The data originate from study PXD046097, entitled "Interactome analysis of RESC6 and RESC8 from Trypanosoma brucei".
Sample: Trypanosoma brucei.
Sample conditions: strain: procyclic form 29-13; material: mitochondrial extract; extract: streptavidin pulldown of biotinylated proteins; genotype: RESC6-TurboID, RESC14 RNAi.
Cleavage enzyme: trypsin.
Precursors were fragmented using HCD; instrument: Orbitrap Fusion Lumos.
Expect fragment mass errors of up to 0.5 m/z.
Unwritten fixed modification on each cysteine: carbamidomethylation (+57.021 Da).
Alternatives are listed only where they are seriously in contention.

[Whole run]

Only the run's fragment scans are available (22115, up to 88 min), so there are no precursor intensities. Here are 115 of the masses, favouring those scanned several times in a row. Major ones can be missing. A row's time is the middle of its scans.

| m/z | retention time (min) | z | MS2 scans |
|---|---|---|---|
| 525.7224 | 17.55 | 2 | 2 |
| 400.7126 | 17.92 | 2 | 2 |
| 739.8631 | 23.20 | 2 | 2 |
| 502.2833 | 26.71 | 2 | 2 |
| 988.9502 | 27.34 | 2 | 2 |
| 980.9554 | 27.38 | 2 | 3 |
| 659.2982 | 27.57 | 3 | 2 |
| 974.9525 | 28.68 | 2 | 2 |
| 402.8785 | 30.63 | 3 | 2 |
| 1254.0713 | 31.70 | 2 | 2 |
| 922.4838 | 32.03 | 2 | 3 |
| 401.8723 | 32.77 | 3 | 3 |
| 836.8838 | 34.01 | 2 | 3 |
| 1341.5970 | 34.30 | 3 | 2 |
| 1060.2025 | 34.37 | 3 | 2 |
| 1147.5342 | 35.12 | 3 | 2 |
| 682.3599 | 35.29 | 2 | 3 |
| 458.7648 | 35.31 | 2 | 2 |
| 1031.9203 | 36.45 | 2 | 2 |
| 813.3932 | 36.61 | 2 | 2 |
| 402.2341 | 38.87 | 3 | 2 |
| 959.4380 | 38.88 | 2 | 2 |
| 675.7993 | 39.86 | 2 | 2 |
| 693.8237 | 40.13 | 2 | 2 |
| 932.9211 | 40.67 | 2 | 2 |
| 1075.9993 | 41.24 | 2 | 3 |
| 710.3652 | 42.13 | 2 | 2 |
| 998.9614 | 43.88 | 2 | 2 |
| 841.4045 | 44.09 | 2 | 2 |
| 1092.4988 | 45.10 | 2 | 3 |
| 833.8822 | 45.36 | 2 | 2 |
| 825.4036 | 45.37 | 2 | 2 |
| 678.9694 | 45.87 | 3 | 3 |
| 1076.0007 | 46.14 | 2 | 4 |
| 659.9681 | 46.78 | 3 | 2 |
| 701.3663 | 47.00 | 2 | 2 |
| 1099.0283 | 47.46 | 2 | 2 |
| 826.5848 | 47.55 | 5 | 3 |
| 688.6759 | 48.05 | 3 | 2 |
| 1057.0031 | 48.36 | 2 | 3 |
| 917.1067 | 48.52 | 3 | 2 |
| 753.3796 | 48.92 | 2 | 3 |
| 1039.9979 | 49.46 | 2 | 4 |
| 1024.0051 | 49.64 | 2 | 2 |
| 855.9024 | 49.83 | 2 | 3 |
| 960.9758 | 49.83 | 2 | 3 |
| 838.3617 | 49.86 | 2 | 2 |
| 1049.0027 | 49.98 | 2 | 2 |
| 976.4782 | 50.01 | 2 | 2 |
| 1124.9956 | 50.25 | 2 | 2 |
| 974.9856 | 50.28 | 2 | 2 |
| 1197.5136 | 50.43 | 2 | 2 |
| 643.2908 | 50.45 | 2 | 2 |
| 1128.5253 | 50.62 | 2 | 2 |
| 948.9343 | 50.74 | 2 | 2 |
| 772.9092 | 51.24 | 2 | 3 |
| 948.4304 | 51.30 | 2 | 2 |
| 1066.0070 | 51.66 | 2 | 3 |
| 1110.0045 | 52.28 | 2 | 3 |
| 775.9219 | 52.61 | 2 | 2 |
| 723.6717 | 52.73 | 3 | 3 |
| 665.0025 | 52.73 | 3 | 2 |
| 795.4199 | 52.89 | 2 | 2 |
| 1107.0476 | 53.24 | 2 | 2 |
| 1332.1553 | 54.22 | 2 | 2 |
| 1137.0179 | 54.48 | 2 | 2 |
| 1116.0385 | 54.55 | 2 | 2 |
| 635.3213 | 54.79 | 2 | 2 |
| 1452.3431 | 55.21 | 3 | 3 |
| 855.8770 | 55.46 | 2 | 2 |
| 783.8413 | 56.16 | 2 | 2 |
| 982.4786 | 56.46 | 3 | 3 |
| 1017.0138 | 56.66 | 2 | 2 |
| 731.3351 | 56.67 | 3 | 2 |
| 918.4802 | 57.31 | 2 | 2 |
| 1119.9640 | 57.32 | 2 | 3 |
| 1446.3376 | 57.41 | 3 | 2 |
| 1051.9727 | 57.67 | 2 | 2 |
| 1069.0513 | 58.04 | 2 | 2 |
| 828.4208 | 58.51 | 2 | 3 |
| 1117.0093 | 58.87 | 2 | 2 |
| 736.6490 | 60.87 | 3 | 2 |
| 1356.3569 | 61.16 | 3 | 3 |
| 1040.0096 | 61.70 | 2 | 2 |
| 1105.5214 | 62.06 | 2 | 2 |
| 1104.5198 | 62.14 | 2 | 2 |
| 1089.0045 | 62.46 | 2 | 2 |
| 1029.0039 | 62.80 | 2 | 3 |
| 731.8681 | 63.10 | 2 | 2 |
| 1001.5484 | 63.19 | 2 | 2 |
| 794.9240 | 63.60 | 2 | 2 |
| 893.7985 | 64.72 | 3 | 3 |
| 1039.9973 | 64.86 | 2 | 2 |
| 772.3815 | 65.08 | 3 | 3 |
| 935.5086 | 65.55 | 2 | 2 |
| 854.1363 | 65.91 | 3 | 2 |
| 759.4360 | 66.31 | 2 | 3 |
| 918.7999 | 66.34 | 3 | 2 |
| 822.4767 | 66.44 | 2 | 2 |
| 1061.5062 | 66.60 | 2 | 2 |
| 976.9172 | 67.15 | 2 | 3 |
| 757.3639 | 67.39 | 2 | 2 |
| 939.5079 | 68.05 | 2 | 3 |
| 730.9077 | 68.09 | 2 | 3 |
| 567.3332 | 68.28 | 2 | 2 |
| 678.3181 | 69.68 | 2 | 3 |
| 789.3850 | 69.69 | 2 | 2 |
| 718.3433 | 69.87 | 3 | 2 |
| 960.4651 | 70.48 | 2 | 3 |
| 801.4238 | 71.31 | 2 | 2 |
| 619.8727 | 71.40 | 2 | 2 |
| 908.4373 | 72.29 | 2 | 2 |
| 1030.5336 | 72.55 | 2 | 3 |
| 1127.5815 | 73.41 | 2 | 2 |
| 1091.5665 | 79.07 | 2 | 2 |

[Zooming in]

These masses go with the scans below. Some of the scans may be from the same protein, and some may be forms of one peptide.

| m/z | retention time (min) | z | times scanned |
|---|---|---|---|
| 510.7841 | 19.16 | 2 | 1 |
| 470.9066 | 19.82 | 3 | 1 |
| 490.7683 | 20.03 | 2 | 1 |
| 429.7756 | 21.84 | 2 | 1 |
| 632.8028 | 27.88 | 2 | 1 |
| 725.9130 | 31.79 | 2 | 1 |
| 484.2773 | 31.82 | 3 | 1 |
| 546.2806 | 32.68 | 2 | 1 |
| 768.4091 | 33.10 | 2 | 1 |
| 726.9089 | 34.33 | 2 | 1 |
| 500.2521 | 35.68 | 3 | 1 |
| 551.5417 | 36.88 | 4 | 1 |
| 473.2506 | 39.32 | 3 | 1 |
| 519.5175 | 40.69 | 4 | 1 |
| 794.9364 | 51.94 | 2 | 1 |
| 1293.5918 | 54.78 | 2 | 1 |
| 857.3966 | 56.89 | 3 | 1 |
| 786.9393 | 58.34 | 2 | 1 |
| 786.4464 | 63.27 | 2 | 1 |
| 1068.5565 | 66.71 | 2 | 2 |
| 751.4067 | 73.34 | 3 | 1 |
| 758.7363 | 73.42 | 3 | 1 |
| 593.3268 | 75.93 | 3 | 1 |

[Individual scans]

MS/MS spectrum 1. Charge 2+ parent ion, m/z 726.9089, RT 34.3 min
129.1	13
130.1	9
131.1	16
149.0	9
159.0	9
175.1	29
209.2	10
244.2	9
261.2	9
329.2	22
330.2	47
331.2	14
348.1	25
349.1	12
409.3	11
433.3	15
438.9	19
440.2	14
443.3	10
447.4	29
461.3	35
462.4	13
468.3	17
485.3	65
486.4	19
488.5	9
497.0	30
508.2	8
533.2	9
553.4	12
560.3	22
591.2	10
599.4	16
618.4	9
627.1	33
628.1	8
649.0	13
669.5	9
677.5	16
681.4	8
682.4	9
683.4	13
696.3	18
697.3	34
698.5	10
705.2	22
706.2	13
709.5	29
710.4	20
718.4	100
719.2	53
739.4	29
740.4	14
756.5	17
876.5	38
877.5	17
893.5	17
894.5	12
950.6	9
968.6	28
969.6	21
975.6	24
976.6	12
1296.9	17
Top hit: VTFIVHGVDRGPR (prob. 99%)
Source protein: Acetyl-CoA carboxylase, putative (Tb08.10K10.720, Q57YR7)
Interpreted peaks: 175.1 is y1, 329.2 is y3, 330.2 is b3-H2O, 348.1 is b3, 433.3 is a4, 443.3 is b4-H2O, 447.4 is y8++, 461.3 is b4, 462.4 is b4 isotope, 468.3 is y4-NH3, 485.3 is y4, 486.4 is y4 isotope, 497.0 is y9++, 553.4 is y10++, 560.3 is b5, 627.1 is y11++, 669.5 is a6, 677.5 is y12++, 681.4 is y6-H2O, 682.4 is y6-NH3, 697.3 is b6, 718.4 is prec-H2O++, 756.5 is y7, 893.5 is y8, 894.5 is y8 isotope, 950.6 is b9-H2O, 968.6 is b9, 969.6 is b9 isotope

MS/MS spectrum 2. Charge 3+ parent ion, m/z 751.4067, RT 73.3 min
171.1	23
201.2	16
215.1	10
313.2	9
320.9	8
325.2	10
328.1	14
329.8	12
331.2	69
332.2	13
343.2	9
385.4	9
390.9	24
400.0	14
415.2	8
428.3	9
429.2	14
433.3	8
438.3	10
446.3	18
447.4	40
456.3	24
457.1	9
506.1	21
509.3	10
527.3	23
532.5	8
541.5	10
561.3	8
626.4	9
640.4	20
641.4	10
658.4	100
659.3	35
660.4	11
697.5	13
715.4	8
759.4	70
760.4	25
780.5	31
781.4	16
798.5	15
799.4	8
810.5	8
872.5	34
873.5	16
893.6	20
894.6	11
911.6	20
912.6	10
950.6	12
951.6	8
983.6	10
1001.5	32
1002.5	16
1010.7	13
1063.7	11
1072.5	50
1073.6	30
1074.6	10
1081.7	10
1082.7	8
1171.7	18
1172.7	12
Top hit: VAPGSTIALGTLVAEITPDDPSK (prob. 99%)
Source protein: Acetyl-CoA carboxylase, putative (Tb08.10K10.720, Q57YR7)
Interpreted peaks: 171.1 is b2, 313.2 is y3-H2O, 320.9 is y6-H2O++, 325.2 is b4, 329.8 is y6++, 331.2 is y3, 428.3 is y4-H2O, 429.2 is y4-NH3, 446.3 is y4, 532.5 is b12-H2O++, 541.5 is b12++, 561.3 is y5, 626.4 is b7, 658.4 is y6, 659.3 is y6 isotope, 697.5 is b8, 759.4 is y7, 760.4 is y7 isotope, 810.5 is b9, 872.5 is y8, 873.5 is y8 isotope, 950.6 is b11-H2O, 951.6 is b11-H2O isotope, 1001.5 is y9, 1002.5 is y9 isotope, 1063.7 is b12-H2O, 1072.5 is y10, 1073.6 is y10 isotope, 1081.7 is b12, 1082.7 is b12 isotope, 1171.7 is y11, 1172.7 is y11 isotope

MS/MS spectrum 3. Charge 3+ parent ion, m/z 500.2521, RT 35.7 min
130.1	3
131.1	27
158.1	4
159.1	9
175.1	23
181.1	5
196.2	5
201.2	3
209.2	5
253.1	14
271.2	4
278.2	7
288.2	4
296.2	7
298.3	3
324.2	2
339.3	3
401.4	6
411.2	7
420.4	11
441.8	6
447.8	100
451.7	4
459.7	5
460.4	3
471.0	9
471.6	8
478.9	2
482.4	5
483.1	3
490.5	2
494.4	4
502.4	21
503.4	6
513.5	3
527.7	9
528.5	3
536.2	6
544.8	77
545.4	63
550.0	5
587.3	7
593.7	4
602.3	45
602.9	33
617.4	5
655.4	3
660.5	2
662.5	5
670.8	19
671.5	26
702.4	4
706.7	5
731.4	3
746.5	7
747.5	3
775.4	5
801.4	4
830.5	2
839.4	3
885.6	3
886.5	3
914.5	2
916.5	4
Top hit: SAHDWREDTLIR (prob. 99%)
Source protein: Acetyl-CoA carboxylase, putative (Tb08.10K10.720, Q57YR7)
Interpreted peaks: 131.1 is a2, 175.1 is y1, 271.2 is y2-NH3, 278.2 is b3-H2O, 288.2 is y2, 296.2 is b3, 401.4 is y3, 411.2 is b4, 447.8 is y10+++, 502.4 is y4, 503.4 is y4 isotope, 544.8 is y8++, 602.3 is y9++, 617.4 is y5, 670.8 is y10++, 746.5 is y6, 747.5 is y6 isotope

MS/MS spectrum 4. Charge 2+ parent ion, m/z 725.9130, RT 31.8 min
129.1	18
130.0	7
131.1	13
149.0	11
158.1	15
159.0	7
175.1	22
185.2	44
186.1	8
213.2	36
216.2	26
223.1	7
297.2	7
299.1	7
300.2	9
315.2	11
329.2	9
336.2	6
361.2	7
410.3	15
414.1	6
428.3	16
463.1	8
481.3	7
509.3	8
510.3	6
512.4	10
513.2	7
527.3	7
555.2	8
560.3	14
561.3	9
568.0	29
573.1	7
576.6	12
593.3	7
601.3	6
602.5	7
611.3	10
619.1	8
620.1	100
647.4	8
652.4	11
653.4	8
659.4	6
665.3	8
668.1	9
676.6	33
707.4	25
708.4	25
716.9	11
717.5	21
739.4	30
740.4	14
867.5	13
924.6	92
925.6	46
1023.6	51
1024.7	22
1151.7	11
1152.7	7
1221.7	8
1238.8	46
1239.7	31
Top hit: VLSQVGKSYKWR (prob. 99%)
Source protein: Acetyl-CoA carboxylase, putative (Tb08.10K10.720, Q57YR7)
Interpreted peaks: 158.1 is y1-NH3, 175.1 is y1, 185.2 is a2, 213.2 is b2, 300.2 is b3, 361.2 is y2, 410.3 is b4-H2O, 428.3 is b4, 463.1 is y7++, 509.3 is b5-H2O, 512.4 is y8++, 527.3 is b5, 576.6 is y9++, 620.1 is y10++, 652.4 is y4, 676.6 is y11++, 716.9 is prec-H2O++, 739.4 is y5, 740.4 is y5 isotope, 867.5 is y6, 924.6 is y7, 925.6 is y7 isotope, 1023.6 is y8, 1024.7 is y8 isotope, 1151.7 is y9, 1152.7 is y9 isotope, 1221.7 is y10-NH3, 1238.8 is y10, 1239.7 is y10 isotope

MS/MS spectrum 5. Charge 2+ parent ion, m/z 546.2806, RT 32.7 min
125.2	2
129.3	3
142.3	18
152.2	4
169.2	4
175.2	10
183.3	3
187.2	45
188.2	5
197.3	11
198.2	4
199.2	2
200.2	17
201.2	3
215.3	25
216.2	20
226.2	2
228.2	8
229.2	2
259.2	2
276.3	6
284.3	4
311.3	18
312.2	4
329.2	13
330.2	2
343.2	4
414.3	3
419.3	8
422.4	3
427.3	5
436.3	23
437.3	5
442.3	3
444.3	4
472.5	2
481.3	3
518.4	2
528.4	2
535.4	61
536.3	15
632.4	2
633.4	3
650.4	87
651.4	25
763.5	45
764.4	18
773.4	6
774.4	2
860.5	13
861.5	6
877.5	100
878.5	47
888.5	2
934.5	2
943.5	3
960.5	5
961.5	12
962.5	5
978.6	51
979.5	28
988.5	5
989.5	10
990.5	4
Top hit: ITNLDVCTR (prob. 99%)
Source protein: Acetyl-CoA carboxylase, putative (Tb08.10K10.720, Q57YR7)
Interpreted peaks: 175.2 is y1, 187.2 is a2, 197.3 is b2-H2O, 215.3 is b2, 276.3 is y2, 311.3 is b3-H2O, 329.2 is b3, 414.3 is a4, 419.3 is y3-NH3, 436.3 is y3, 437.3 is y3 isotope, 442.3 is b4, 518.4 is y4-NH3, 535.4 is y4, 536.3 is y4 isotope, 632.4 is y5-H2O, 633.4 is y5-NH3, 650.4 is y5, 651.4 is y5 isotope, 763.5 is y6, 764.4 is y6 isotope, 860.5 is y7-NH3, 861.5 is y7-NH3 isotope, 877.5 is y7, 878.5 is y7 isotope, 960.5 is y8-H2O, 961.5 is y8-NH3, 962.5 is y8-NH3 isotope, 978.6 is y8, 979.5 is y8 isotope

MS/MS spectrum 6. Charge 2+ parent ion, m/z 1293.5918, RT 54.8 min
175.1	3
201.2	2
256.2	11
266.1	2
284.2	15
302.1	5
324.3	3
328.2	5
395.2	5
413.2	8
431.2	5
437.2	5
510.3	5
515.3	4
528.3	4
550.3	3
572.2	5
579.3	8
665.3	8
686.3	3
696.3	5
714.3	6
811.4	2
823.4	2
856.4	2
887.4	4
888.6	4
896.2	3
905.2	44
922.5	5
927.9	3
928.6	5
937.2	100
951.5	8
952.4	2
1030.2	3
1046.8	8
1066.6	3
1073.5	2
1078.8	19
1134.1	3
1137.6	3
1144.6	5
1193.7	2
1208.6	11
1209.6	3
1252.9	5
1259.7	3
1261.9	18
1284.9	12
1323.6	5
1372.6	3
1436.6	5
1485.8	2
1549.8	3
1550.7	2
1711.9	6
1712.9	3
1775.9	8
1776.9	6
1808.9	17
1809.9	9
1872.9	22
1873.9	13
Top hit: EATEPWPPELLDAADKEDQM(+15.99)ER (prob. 99%)
Source protein: Acetyl-CoA carboxylase, putative (Tb08.10K10.720, Q57YR7)
Interpreted peaks: 175.1 is y1, 201.2 is b2, 284.2 is b3-H2O, 302.1 is b3, 413.2 is b4-H2O, 431.2 is b4, 510.3 is b5-H2O, 528.3 is b5, 579.3 is y4, 686.3 is a6, 696.3 is b6-H2O, 714.3 is b6, 811.4 is b7, 823.4 is y6, 888.6 is y15++, 937.2 is y16++, 951.5 is y7, 952.4 is y7 isotope, 1030.2 is y17++, 1066.6 is y8, 1078.8 is y18++, 1137.6 is y9, 1193.7 is y20++, 1208.6 is y10, 1209.6 is y10 isotope, 1284.9 is prec-H2O++, 1323.6 is y11, 1436.6 is y12, 1549.8 is y13, 1550.7 is y13 isotope, 1775.9 is y15, 1776.9 is y15 isotope, 1872.9 is y16, 1873.9 is y16 isotope

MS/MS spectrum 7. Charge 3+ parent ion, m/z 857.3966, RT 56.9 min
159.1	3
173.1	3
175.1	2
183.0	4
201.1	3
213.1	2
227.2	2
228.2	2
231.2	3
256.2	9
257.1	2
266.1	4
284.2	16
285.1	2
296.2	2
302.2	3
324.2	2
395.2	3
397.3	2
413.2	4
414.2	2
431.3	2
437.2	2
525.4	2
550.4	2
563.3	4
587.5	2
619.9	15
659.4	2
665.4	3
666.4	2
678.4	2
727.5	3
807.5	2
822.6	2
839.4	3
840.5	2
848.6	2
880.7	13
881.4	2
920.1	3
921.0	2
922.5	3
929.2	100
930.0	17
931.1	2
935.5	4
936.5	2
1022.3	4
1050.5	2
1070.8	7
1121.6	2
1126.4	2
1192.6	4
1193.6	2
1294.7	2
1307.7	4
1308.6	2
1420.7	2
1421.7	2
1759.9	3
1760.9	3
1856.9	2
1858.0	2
Compared with scan 6, the neutral mass is about 16.00 Da lighter. Shared peaks include scan 6's b2, b3 and y1. Moved by the same mass: scan 6's y4 to 563.3, y6 to 807.5, y7 to 935.5, y8 to 1050.5, y10 to 1192.6.
Top hit: EATEPWPPELLDAADKEDQMER (prob. 99%)
Source protein: Acetyl-CoA carboxylase, putative (Tb08.10K10.720, Q57YR7)
Interpreted peaks: 159.1 is W immonium, 173.1 is a2, 175.1 is y1, 183.0 is b2-H2O, 201.1 is b2, 284.2 is b3-H2O, 302.2 is b3, 413.2 is b4-H2O, 414.2 is b4-H2O isotope, 563.3 is y4, 619.9 is y16+++, 807.5 is y6, 880.7 is y15++, 920.1 is y16-H2O++, 929.2 is y16++, 935.5 is y7, 936.5 is y7 isotope, 1022.3 is y17++, 1050.5 is y8, 1070.8 is y18++, 1192.6 is y10, 1193.6 is y10 isotope, 1307.7 is y11, 1308.6 is y11 isotope, 1420.7 is y12, 1421.7 is y12 isotope, 1759.9 is y15, 1760.9 is y15 isotope, 1856.9 is y16, 1858.0 is y16 isotope

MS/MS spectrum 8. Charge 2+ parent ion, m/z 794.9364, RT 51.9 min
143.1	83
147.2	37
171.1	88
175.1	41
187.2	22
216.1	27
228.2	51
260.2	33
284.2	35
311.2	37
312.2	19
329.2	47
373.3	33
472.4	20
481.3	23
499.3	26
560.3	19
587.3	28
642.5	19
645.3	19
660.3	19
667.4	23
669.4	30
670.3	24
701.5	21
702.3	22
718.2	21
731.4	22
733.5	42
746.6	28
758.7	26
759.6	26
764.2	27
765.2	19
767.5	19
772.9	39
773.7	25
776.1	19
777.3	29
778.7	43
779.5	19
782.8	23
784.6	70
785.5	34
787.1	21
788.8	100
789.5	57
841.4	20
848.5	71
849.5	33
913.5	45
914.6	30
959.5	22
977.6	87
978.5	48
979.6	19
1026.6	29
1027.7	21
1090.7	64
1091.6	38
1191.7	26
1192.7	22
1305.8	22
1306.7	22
Top hit: AVLNTLEN(+0.98)NM(+15.99)VLLK (prob. 95%); AVLNTLENN(+0.98)M(+15.99)VLLK (prob. 5%)
Source protein: Acetyl-CoA carboxylase, putative (Tb08.10K10.720, Q57YR7)
Interpreted peaks under the best match: 143.1 is a2, 147.2 is y1, 171.1 is b2, 260.2 is y2, 284.2 is b3, 373.3 is y3, 472.4 is y4, 481.3 is b5-H2O, 499.3 is b5, 733.5 is y6, 759.6 is y13++, 848.5 is y7, 849.5 is y7 isotope, 959.5 is y8-H2O, 977.6 is y8, 978.5 is y8 isotope, 1090.7 is y9, 1091.6 is y9 isotope, 1191.7 is y10, 1192.7 is y10 isotope, 1305.8 is y11

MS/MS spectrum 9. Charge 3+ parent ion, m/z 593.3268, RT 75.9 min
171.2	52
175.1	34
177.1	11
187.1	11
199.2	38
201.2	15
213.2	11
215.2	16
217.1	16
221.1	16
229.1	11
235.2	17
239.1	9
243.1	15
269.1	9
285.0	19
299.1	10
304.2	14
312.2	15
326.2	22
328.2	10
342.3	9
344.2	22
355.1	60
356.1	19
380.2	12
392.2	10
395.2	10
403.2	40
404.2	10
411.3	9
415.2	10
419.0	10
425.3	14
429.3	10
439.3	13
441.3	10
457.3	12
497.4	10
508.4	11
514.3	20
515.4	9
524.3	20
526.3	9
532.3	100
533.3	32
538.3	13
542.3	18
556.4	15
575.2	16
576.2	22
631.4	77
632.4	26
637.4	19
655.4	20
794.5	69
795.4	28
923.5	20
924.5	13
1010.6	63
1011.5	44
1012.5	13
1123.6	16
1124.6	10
Top hit: VVLETLISEYVEVER (prob. 99%)
Source protein: Acetyl-CoA carboxylase, putative (Tb08.10K10.720, Q57YR7)
Interpreted peaks: 171.2 is a2, 175.1 is y1, 199.2 is b2, 304.2 is y2, 312.2 is b3, 403.2 is y3, 404.2 is y3 isotope, 441.3 is b4, 514.3 is y4-H2O or a5, 524.3 is b5-H2O, 532.3 is y4, 533.3 is y4 isotope, 542.3 is b5, 631.4 is y5, 632.4 is y5 isotope, 637.4 is b6-H2O, 655.4 is b6, 794.5 is y6, 795.4 is y6 isotope, 923.5 is y7, 924.5 is y7 isotope, 1010.6 is y8, 1011.5 is y8 isotope, 1123.6 is y9, 1124.6 is y9 isotope

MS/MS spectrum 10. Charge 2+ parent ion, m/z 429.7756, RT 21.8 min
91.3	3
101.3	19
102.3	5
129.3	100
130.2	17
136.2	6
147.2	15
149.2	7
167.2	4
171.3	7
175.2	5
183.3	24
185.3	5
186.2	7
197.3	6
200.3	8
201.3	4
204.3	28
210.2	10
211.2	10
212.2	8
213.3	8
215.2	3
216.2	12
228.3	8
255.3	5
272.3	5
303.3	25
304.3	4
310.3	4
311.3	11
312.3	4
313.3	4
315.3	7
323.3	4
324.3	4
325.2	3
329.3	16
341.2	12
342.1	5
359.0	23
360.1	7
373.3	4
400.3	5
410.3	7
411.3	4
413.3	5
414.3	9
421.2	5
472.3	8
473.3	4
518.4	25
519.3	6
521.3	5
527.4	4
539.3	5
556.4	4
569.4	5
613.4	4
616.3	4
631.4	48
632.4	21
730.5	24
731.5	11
Top hit: KVLSQVGK (prob. 99%)
Source protein: Acetyl-CoA carboxylase, putative (Tb08.10K10.720, Q57YR7)
Interpreted peaks: 101.3 is a1, 129.3 is y1-H2O, 147.2 is y1, 186.2 is y2-H2O, 200.3 is a2, 204.3 is y2, 210.2 is b2-H2O, 216.2 is y4++, 228.3 is b2, 303.3 is y3, 313.3 is a3, 323.3 is b3-H2O, 324.3 is b3-NH3, 410.3 is b4-H2O, 413.3 is y4-H2O, 414.3 is y4-NH3, 518.4 is y5, 519.3 is y5 isotope, 539.3 is b5-NH3, 556.4 is b5, 613.4 is y6-H2O, 631.4 is y6, 632.4 is y6 isotope, 730.5 is y7, 731.5 is y7 isotope

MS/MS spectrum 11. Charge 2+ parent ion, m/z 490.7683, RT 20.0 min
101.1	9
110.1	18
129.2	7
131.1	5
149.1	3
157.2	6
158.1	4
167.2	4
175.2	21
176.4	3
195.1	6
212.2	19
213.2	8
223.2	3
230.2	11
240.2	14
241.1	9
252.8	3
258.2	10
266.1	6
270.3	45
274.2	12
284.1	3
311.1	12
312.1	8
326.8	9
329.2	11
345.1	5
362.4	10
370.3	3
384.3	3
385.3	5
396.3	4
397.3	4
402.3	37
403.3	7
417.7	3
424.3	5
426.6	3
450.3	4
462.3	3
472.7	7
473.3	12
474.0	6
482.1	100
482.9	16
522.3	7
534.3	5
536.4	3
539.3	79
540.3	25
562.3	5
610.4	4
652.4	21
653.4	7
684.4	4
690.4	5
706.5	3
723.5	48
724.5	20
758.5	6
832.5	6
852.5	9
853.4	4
Top hit: QEAIHQVR (prob. 99%)
Source protein: Acetyl-CoA carboxylase, putative (Tb08.10K10.720, Q57YR7)
Interpreted peaks: 101.1 is a1, 110.1 is H immonium, 157.2 is y1-H2O, 175.2 is y1, 230.2 is a2, 240.2 is b2-H2O, 258.2 is b2, 270.3 is y4++, 274.2 is y2, 311.1 is b3-H2O, 326.8 is y5++, 329.2 is b3, 362.4 is y6++, 384.3 is y3-H2O, 385.3 is y3-NH3, 402.3 is y3, 403.3 is y3 isotope, 424.3 is b4-H2O, 482.1 is prec-H2O++, 522.3 is y4-NH3, 539.3 is y4, 540.3 is y4 isotope, 562.3 is b5-NH3, 652.4 is y5, 653.4 is y5 isotope, 690.4 is b6-NH3, 706.5 is y6-NH3, 723.5 is y6, 724.5 is y6 isotope, 852.5 is y7, 853.4 is y7 isotope

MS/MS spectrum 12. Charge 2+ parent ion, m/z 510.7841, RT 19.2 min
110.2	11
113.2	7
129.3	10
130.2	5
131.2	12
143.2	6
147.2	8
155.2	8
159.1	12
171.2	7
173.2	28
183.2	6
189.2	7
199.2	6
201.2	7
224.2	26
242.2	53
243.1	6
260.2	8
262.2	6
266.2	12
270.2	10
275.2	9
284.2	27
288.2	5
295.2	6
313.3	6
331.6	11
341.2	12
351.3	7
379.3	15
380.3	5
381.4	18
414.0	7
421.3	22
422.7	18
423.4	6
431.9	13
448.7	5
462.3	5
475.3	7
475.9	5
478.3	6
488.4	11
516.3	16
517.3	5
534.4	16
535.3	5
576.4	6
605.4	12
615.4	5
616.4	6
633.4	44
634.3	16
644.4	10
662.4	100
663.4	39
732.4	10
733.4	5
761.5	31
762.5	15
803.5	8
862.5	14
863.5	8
Top hit: ASTVGALHHK (prob. 99%)
Source protein: Acetyl-CoA carboxylase, putative (Tb08.10K10.720, Q57YR7)
Interpreted peaks: 110.2 is H immonium, 129.3 is y1-H2O, 131.2 is a2, 147.2 is y1, 159.1 is b2, 242.2 is b3-H2O, 260.2 is b3, 266.2 is y2-H2O, 284.2 is y2, 341.2 is b4-H2O, 381.4 is y7++, 421.3 is y3, 431.9 is y8++, 475.3 is y9++, 516.3 is y4-H2O, 534.4 is y4, 535.3 is y4 isotope, 605.4 is y5, 644.4 is y6-H2O, 662.4 is y6, 663.4 is y6 isotope, 761.5 is y7, 762.5 is y7 isotope, 862.5 is y8, 863.5 is y8 isotope

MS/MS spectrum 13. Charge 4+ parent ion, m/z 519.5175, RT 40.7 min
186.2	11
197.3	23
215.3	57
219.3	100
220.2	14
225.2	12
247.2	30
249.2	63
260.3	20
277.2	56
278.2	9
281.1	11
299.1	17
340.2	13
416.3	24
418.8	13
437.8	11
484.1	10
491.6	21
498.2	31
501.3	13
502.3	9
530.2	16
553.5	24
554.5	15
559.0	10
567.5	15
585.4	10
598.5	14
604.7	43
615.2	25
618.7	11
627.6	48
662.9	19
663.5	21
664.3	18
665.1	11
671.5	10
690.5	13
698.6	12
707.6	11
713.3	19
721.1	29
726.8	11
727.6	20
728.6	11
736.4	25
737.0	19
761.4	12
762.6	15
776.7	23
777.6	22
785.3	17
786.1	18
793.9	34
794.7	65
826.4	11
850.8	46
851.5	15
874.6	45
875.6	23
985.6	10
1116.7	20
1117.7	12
Top hit: VFEIDFAHNQPSHHGVIK (prob. 99%)
Source protein: Acetyl-CoA carboxylase, putative (Tb08.10K10.720, Q57YR7)
Interpreted peaks: 219.3 is a2, 247.2 is b2, 260.3 is y2, 277.2 is y5++, 416.3 is y4, 553.5 is y5, 559.0 is y10++, 627.6 is y11++, 662.9 is y12++, 690.5 is y6, 777.6 is y7, 793.9 is y14++, 850.8 is y15++, 874.6 is y8, 875.6 is y8 isotope, 985.6 is y9-NH3, 1116.7 is y10, 1117.7 is y10 isotope

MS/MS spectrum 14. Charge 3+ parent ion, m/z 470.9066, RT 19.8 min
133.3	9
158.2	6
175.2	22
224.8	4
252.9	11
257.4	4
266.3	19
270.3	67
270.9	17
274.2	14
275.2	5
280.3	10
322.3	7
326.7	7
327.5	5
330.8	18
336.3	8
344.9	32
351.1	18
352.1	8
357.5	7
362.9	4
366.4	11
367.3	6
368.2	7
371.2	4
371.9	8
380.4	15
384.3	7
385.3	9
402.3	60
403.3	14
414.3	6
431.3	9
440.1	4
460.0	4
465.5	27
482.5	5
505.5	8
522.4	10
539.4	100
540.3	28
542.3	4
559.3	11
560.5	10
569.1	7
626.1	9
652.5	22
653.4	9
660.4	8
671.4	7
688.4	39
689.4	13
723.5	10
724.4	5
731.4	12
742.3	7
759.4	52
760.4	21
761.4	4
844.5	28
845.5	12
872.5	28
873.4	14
Against scan 11, this peptide measures about 430.18 Da heavier. Shared peaks include that scan's y1, y2, y3, y4, y4++, y5, y5++ and y6. Moved by the same mass: scan 11's b2 to 688.4 (b5 here), b3 to 759.4 (b6 here).
Top hit: CNRQEAIHQVR (prob. 99%)
Source protein: Acetyl-CoA carboxylase, putative (Tb08.10K10.720, Q57YR7)
Interpreted peaks: 158.2 is y1-NH3, 175.2 is y1, 270.3 is y4++, 274.2 is y2, 280.3 is b4++, 326.7 is y5++, 344.9 is b5++, 371.2 is b6-H2O++, 380.4 is b6++, 384.3 is y3-H2O, 385.3 is y3-NH3, 402.3 is y3, 403.3 is y3 isotope, 414.3 is b3-NH3, 431.3 is b3, 505.5 is b8++, 522.4 is y4-NH3, 539.4 is y4, 540.3 is y4 isotope, 542.3 is b4-NH3, 559.3 is b4, 626.1 is y10++, 652.5 is y5, 653.4 is y5 isotope, 671.4 is b5-NH3, 688.4 is b5, 689.4 is b5 isotope, 723.5 is y6, 724.4 is y6 isotope, 742.3 is b6-NH3, 759.4 is b6, 760.4 is b6 isotope, 872.5 is b7, 873.4 is b7 isotope

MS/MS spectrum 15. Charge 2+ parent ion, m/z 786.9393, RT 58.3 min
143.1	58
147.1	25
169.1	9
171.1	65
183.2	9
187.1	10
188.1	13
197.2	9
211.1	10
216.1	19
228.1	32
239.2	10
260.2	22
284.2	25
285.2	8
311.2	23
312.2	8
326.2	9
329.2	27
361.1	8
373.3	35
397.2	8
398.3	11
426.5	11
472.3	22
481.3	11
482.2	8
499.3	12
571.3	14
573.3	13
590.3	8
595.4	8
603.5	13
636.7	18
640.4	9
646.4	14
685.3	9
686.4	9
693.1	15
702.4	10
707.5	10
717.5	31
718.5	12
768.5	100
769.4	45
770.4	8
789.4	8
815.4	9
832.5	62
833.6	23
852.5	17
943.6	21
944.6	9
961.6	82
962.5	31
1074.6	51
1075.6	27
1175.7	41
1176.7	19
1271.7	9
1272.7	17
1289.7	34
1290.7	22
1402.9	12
Compared with scan 8, the neutral mass is about 15.99 Da lighter. The peaks in common include that scan's b2, b3, b5, y1, y2, y3 and y4. Shifted by that mass: that scan's y6 to 717.5, y7 to 832.5, y8 to 961.6, y9 to 1074.6, y10 to 1175.7.
Top hit: AVLNTLEN(+0.98)NMVLLK (prob. 50%); AVLNTLENN(+0.98)MVLLK (prob. 50%)
Source protein: Acetyl-CoA carboxylase, putative (Tb08.10K10.720, Q57YR7)
Interpreted peaks under the best match: 143.1 is a2, 147.1 is y1, 171.1 is b2, 260.2 is y2, 284.2 is b3, 373.3 is y3, 398.3 is b4, 472.3 is y4, 481.3 is b5-H2O, 499.3 is b5, 595.4 is b6-NH3, 603.5 is y5, 693.1 is y12-H2O++, 702.4 is y12++, 717.5 is y6, 718.5 is y6 isotope, 815.4 is y7-NH3, 832.5 is y7, 833.6 is y7 isotope, 943.6 is y8-H2O, 944.6 is y8-H2O isotope, 961.6 is y8, 962.5 is y8 isotope, 1074.6 is y9, 1075.6 is y9 isotope, 1175.7 is y10, 1176.7 is y10 isotope, 1271.7 is y11-H2O, 1272.7 is y11-NH3, 1289.7 is y11, 1290.7 is y11 isotope, 1402.9 is y12

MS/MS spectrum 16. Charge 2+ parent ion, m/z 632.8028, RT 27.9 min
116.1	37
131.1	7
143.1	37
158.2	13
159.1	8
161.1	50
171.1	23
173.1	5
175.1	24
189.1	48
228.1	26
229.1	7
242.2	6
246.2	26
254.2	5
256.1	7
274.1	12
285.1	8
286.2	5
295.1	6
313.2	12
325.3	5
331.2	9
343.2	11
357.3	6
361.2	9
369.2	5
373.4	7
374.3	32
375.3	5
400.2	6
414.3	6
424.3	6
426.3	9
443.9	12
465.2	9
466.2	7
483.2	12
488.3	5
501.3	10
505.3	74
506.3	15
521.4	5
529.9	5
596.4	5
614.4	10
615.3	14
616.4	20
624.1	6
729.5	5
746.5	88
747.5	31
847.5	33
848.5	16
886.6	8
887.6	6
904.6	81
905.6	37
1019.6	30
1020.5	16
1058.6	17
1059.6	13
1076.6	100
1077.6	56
Top hit: STGDGTLQMQAR (prob. 99%)
Source protein: Acetyl-CoA carboxylase, putative (Tb08.10K10.720, Q57YR7)
Interpreted peaks: 158.2 is y1-NH3, 161.1 is a2, 171.1 is b2-H2O, 175.1 is y1, 189.1 is b2, 228.1 is b3-H2O, 246.2 is y2 or b3, 343.2 is b4-H2O, 357.3 is y3-NH3, 361.2 is b4, 374.3 is y3, 375.3 is y3 isotope, 400.2 is b5-H2O, 424.3 is y7++, 443.9 is y8-H2O++, 488.3 is y4-NH3, 501.3 is b6-H2O or y9-H2O++, 505.3 is y4, 506.3 is y4 isotope, 529.9 is y10-H2O++, 614.4 is b7-H2O, 615.3 is y5-H2O or b7-NH3, 616.4 is y5-NH3, 624.1 is prec-H2O++, 729.5 is y6-NH3, 746.5 is y6, 747.5 is y6 isotope, 847.5 is y7, 848.5 is y7 isotope, 886.6 is y8-H2O, 904.6 is y8, 905.6 is y8 isotope, 1019.6 is y9, 1020.5 is y9 isotope, 1058.6 is y10-H2O, 1076.6 is y10, 1077.6 is y10 isotope

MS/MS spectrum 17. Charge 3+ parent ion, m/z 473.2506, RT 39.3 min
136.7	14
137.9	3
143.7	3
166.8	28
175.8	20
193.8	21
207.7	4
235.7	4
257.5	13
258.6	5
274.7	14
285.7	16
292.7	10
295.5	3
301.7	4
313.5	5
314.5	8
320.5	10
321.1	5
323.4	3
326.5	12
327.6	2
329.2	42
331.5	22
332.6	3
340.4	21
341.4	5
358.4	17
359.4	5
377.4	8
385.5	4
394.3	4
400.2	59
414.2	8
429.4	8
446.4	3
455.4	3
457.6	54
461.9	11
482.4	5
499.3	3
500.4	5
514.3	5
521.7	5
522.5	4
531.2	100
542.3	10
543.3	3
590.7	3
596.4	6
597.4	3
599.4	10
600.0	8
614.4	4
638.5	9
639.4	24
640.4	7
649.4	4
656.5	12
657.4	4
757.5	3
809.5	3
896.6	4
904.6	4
Top hit: GYHFSGIPLDRR (prob. 99%)
Source protein: Acetyl-CoA carboxylase, putative (Tb08.10K10.720, Q57YR7)
Interpreted peaks: 257.5 is y6+++, 329.2 is y5++, 331.5 is y2, 340.4 is b3-H2O, 358.4 is b3, 359.4 is b3 isotope, 385.5 is y6++, 400.2 is y10+++, 414.2 is y7++, 429.4 is y3-NH3, 446.4 is y3, 457.6 is y8++, 531.2 is y9++, 599.4 is y10++, 638.5 is y5-H2O, 649.4 is b6, 656.5 is y5, 657.4 is y5 isotope

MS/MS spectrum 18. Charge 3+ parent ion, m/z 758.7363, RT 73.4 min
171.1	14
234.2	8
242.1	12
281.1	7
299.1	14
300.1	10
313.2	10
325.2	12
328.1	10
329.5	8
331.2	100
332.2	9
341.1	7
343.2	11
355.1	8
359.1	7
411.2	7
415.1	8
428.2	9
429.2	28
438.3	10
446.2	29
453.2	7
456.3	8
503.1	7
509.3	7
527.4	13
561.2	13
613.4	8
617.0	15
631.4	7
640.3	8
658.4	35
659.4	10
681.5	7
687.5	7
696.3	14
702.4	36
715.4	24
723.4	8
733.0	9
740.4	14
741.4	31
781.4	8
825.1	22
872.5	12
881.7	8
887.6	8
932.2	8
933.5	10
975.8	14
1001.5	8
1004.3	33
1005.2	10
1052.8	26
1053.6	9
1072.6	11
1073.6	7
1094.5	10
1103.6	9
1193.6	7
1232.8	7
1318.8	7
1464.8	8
Compared with scan 2, this peptide measures about 21.99 Da heavier. The peaks in common include that scan's b2, b4, y3, y4, y5, y6 and y8. Shifted by that mass: that scan's y10 to 1094.5, y11 to 1193.6.
Top hit: VAPGSTIALGTLVAEITPDDPSK with a sodium ion in place of a proton (+21.982 Da); the site is not settled (prob. 90%)
Source protein: Acetyl-CoA carboxylase, putative (Tb08.10K10.720, Q57YR7)
Interpreted peaks: 171.1 is b2, 234.2 is y2, 281.1 is y5++, 313.2 is y3-H2O, 325.2 is b4, 331.2 is y3, 428.2 is y4-H2O, 429.2 is y4-NH3, 446.2 is y4, 561.2 is y5, 640.3 is y6-H2O, 658.4 is y6, 659.4 is y6 isotope, 702.4 is b15++, 733.0 is y14++, 741.4 is y7-H2O, 825.1 is y16++, 872.5 is y8, 881.7 is y17++, 932.2 is y18++, 975.8 is y19++, 1004.3 is y20++, 1052.8 is y21++, 1094.5 is y10, 1193.6 is y11, 1464.8 is y14

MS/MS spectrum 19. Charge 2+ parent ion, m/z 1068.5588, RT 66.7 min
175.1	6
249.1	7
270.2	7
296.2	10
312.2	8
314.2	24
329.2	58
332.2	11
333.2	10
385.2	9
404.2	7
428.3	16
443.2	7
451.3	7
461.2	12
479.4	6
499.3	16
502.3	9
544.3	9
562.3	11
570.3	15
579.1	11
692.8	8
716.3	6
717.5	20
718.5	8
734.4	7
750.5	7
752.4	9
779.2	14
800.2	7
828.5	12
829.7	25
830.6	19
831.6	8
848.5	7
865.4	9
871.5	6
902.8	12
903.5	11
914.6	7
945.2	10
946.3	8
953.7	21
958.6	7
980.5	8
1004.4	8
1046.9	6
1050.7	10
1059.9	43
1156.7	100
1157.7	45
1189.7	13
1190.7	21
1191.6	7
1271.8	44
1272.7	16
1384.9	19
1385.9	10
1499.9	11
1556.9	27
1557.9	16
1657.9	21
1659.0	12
Top hit: ETTFTGDIDPTKLFAAVPGR (prob. 99%)
Source protein: Acetyl-CoA carboxylase, putative (Tb08.10K10.720, Q57YR7)
Interpreted peaks: 175.1 is y1, 312.2 is y3-NH3, 314.2 is b3-H2O, 329.2 is y3, 332.2 is b3, 428.3 is y4, 451.3 is a4, 461.2 is b4-H2O, 479.4 is b4, 499.3 is y5, 562.3 is b5-H2O, 570.3 is y6, 579.1 is y11++, 717.5 is y7, 718.5 is y7 isotope, 734.4 is b7-H2O, 750.5 is y14++, 752.4 is b7, 779.2 is y15++, 829.7 is y16++, 830.6 is y8, 831.6 is y8 isotope, 848.5 is b8-NH3, 865.4 is b8, 953.7 is y18++, 958.6 is y9, 980.5 is b9, 1004.4 is y19++, 1059.9 is prec-H2O++, 1156.7 is y11, 1157.7 is y11 isotope, 1271.8 is y12, 1272.7 is y12 isotope, 1384.9 is y13, 1385.9 is y13 isotope, 1499.9 is y14, 1556.9 is y15, 1557.9 is y15 isotope, 1657.9 is y16, 1659.0 is y16 isotope

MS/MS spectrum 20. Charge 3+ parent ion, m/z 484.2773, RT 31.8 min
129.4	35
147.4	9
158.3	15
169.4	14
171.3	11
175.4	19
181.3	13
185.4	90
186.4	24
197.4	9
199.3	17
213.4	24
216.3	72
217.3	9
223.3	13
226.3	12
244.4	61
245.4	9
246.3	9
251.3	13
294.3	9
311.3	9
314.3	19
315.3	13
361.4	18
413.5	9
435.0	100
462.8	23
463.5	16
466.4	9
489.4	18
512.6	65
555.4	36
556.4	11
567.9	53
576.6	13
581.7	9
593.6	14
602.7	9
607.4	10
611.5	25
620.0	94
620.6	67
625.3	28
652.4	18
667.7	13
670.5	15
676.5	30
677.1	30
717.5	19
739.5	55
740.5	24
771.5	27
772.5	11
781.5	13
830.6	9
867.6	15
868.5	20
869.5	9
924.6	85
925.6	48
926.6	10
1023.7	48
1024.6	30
Same neutral mass as scan 4, in a different charge state and at about the same time. Shared peaks include scan 4's y6, y7, y7++, y8, y8++, y9++, y10++ and y11++.
Top hit: VLSQVGKSYKWR (prob. 99%)
Source protein: Acetyl-CoA carboxylase, putative (Tb08.10K10.720, Q57YR7)
Interpreted peaks: 175.4 is y1, 181.3 is y2++, 185.4 is a2, 213.4 is b2, 361.4 is y2, 462.8 is y7++, 489.4 is y3, 512.6 is y8++, 576.6 is y9++, 620.0 is y10++, 652.4 is y4, 676.5 is y11++, 739.5 is y5, 740.5 is y5 isotope, 867.6 is y6, 924.6 is y7, 925.6 is y7 isotope, 1023.7 is y8, 1024.6 is y8 isotope

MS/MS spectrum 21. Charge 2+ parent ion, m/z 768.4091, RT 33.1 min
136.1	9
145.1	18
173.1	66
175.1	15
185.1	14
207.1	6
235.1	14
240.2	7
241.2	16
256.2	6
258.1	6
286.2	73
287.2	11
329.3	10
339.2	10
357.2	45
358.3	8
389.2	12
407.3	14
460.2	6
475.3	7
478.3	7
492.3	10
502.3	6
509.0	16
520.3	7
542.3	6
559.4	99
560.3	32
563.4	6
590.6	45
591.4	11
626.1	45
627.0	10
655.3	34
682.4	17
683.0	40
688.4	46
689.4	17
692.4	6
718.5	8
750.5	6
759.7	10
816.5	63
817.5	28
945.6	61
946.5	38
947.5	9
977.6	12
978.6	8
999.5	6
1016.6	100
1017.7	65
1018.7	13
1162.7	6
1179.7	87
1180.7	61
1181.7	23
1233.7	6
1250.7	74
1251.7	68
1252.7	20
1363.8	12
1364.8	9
Top hit: TAIAYAEKEPSSLR (prob. 99%)
Source protein: Acetyl-CoA carboxylase, putative (Tb08.10K10.720, Q57YR7)
Interpreted peaks: 136.1 is Y immonium, 145.1 is a2, 173.1 is b2, 175.1 is y1, 258.1 is a3, 286.2 is b3, 329.3 is a4, 339.2 is b4-H2O, 357.2 is b4, 492.3 is a5, 502.3 is b5-H2O, 509.0 is y9++, 520.3 is b5, 542.3 is y5-NH3, 559.4 is y5, 560.3 is y5 isotope, 563.4 is a6, 590.6 is y10++, 591.4 is b6, 626.1 is y11++, 682.4 is y12++, 688.4 is y6, 689.4 is y6 isotope, 692.4 is a7, 759.7 is prec-H2O++, 816.5 is y7, 817.5 is y7 isotope, 945.6 is y8, 946.5 is y8 isotope, 977.6 is b9, 978.6 is b9 isotope, 999.5 is y9-NH3, 1016.6 is y9, 1017.7 is y9 isotope, 1162.7 is y10-NH3, 1179.7 is y10, 1180.7 is y10 isotope, 1233.7 is y11-NH3, 1250.7 is y11, 1251.7 is y11 isotope, 1363.8 is y12, 1364.8 is y12 isotope

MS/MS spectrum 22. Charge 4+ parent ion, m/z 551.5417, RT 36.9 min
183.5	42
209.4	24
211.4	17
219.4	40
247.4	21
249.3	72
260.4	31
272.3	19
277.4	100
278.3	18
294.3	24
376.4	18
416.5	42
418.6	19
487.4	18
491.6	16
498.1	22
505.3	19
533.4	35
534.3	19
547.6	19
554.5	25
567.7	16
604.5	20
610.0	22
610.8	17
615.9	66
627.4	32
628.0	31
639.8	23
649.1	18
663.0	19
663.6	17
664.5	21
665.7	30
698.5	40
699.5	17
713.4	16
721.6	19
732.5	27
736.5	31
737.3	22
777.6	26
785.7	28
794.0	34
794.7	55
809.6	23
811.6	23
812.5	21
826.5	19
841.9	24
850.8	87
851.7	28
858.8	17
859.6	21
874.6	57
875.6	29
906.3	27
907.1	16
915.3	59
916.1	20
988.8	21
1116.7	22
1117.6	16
Relative to scan 13, this peptide measures about 128.10 Da heavier. Shared peaks include that scan's y5++, y7, y8, y10, y11++, y12++, y14++ and y15++.
Top hit: KVFEIDFAHNQPSHHGVIK (prob. 99%)
Source protein: Acetyl-CoA carboxylase, putative (Tb08.10K10.720, Q57YR7)
Interpreted peaks: 260.4 is y2, 277.4 is y5++, 416.5 is y4, 487.4 is b4-NH3, 567.7 is y15+++, 615.9 is b16+++, 627.4 is y11++, 663.0 is y12++, 665.7 is b11++, 732.5 is b6, 736.5 is y13++, 777.6 is y7, 794.0 is y14++, 850.8 is y15++, 874.6 is y8, 875.6 is y8 isotope, 906.3 is y16-H2O++, 915.3 is y16++, 988.8 is y17++, 1116.7 is y10, 1117.6 is y10 isotope

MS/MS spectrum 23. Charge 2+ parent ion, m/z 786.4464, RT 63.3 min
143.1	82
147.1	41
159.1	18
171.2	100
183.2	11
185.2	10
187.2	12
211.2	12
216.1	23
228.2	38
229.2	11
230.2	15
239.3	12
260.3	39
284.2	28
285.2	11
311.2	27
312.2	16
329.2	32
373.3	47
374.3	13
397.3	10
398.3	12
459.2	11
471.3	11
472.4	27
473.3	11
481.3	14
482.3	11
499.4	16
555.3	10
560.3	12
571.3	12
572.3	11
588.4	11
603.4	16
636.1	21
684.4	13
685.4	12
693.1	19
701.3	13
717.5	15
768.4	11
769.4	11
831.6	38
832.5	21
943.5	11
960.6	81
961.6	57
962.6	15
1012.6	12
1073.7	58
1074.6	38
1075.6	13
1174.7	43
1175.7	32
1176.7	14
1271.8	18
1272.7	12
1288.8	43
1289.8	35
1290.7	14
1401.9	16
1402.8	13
Against scan 8, the neutral mass is about 16.98 Da lighter. Recurring here: scan 8's b2, b3, b5, y1, y2, y3 and y4. Shifted by that mass: scan 8's y7 to 831.6, y8 to 960.6, y9 to 1073.7, y10 to 1174.7, y11 to 1288.8.
Top hit: AVLNTLENNMVLLK (prob. 99%)
Source protein: Acetyl-CoA carboxylase, putative (Tb08.10K10.720, Q57YR7)
Interpreted peaks: 143.1 is a2, 147.1 is y1, 171.2 is b2, 260.3 is y2, 284.2 is b3, 373.3 is y3, 374.3 is y3 isotope, 398.3 is b4, 471.3 is a5, 472.4 is y4, 473.3 is y4 isotope, 481.3 is b5-H2O, 499.4 is b5, 603.4 is y5, 717.5 is y6, 831.6 is y7, 832.5 is y7 isotope, 943.5 is y8-NH3, 960.6 is y8, 961.6 is y8 isotope, 1073.7 is y9, 1074.6 is y9 isotope, 1174.7 is y10, 1175.7 is y10 isotope, 1288.8 is y11, 1289.8 is y11 isotope, 1401.9 is y12, 1402.8 is y12 isotope

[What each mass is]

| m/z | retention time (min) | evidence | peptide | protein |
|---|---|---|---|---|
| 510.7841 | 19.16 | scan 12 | ASTVGALHHK | Tb08.10K10.720 |
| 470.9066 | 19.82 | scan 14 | CNRQEAIHQVR | Tb08.10K10.720 |
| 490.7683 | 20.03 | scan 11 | QEAIHQVR | Tb08.10K10.720 |
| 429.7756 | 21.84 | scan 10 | KVLSQVGK | Tb08.10K10.720 |
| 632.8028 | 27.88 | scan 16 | STGDGTLQMQAR | Tb08.10K10.720 |
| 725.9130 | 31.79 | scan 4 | VLSQVGKSYKWR | Tb08.10K10.720 |
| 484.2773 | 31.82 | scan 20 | VLSQVGKSYKWR | Tb08.10K10.720 |
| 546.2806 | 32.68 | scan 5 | ITNLDVCTR | Tb08.10K10.720 |
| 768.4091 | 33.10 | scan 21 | TAIAYAEKEPSSLR | Tb08.10K10.720 |
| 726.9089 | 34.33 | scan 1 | VTFIVHGVDRGPR | Tb08.10K10.720 |
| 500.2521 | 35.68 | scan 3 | SAHDWREDTLIR | Tb08.10K10.720 |
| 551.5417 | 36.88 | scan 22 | KVFEIDFAHNQPSHHGVIK | Tb08.10K10.720 |
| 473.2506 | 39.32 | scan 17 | GYHFSGIPLDRR | Tb08.10K10.720 |
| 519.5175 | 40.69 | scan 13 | VFEIDFAHNQPSHHGVIK | Tb08.10K10.720 |
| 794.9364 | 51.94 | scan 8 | AVLNTLEN(+0.98)NM(+15.99)VLLK (site uncertain) | Tb08.10K10.720 |
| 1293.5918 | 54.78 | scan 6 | EATEPWPPELLDAADKEDQM(+15.99)ER | Tb08.10K10.720 |
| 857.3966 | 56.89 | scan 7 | EATEPWPPELLDAADKEDQMER | Tb08.10K10.720 |
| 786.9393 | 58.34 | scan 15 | AVLNTLEN(+0.98)NMVLLK (site uncertain) | Tb08.10K10.720 |
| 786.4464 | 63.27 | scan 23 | AVLNTLENNMVLLK | Tb08.10K10.720 |
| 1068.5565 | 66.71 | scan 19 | ETTFTGDIDPTKLFAAVPGR | Tb08.10K10.720 |
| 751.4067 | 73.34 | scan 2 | VAPGSTIALGTLVAEITPDDPSK | Tb08.10K10.720 |
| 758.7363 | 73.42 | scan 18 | VAPGSTIALGTLVAEITPDDPSK with a sodium ion in place of a proton (+21.982 Da) (unlocalised) | Tb08.10K10.720 |
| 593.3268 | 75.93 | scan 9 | VVLETLISEYVEVER | Tb08.10K10.720 |

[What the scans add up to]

- Scans 1, 2, 3, 4, 5, 6, 7, 8, 9, 10, 11, 12, 13, 14, 15, 16, 17, 18, 19, 20, 21, 22 and 23: 18 peptides of Acetyl-CoA carboxylase, putative (Tb08.10K10.720, Q57YR7). These scans cover residues 633-646, 653-672, 704-736, 742-763, 783-794, 838-852, 857-867, 875-907, 921-932, 1003-1011, 1125-1137, 1143-1154 and 1271-1283 of its 2181 residues.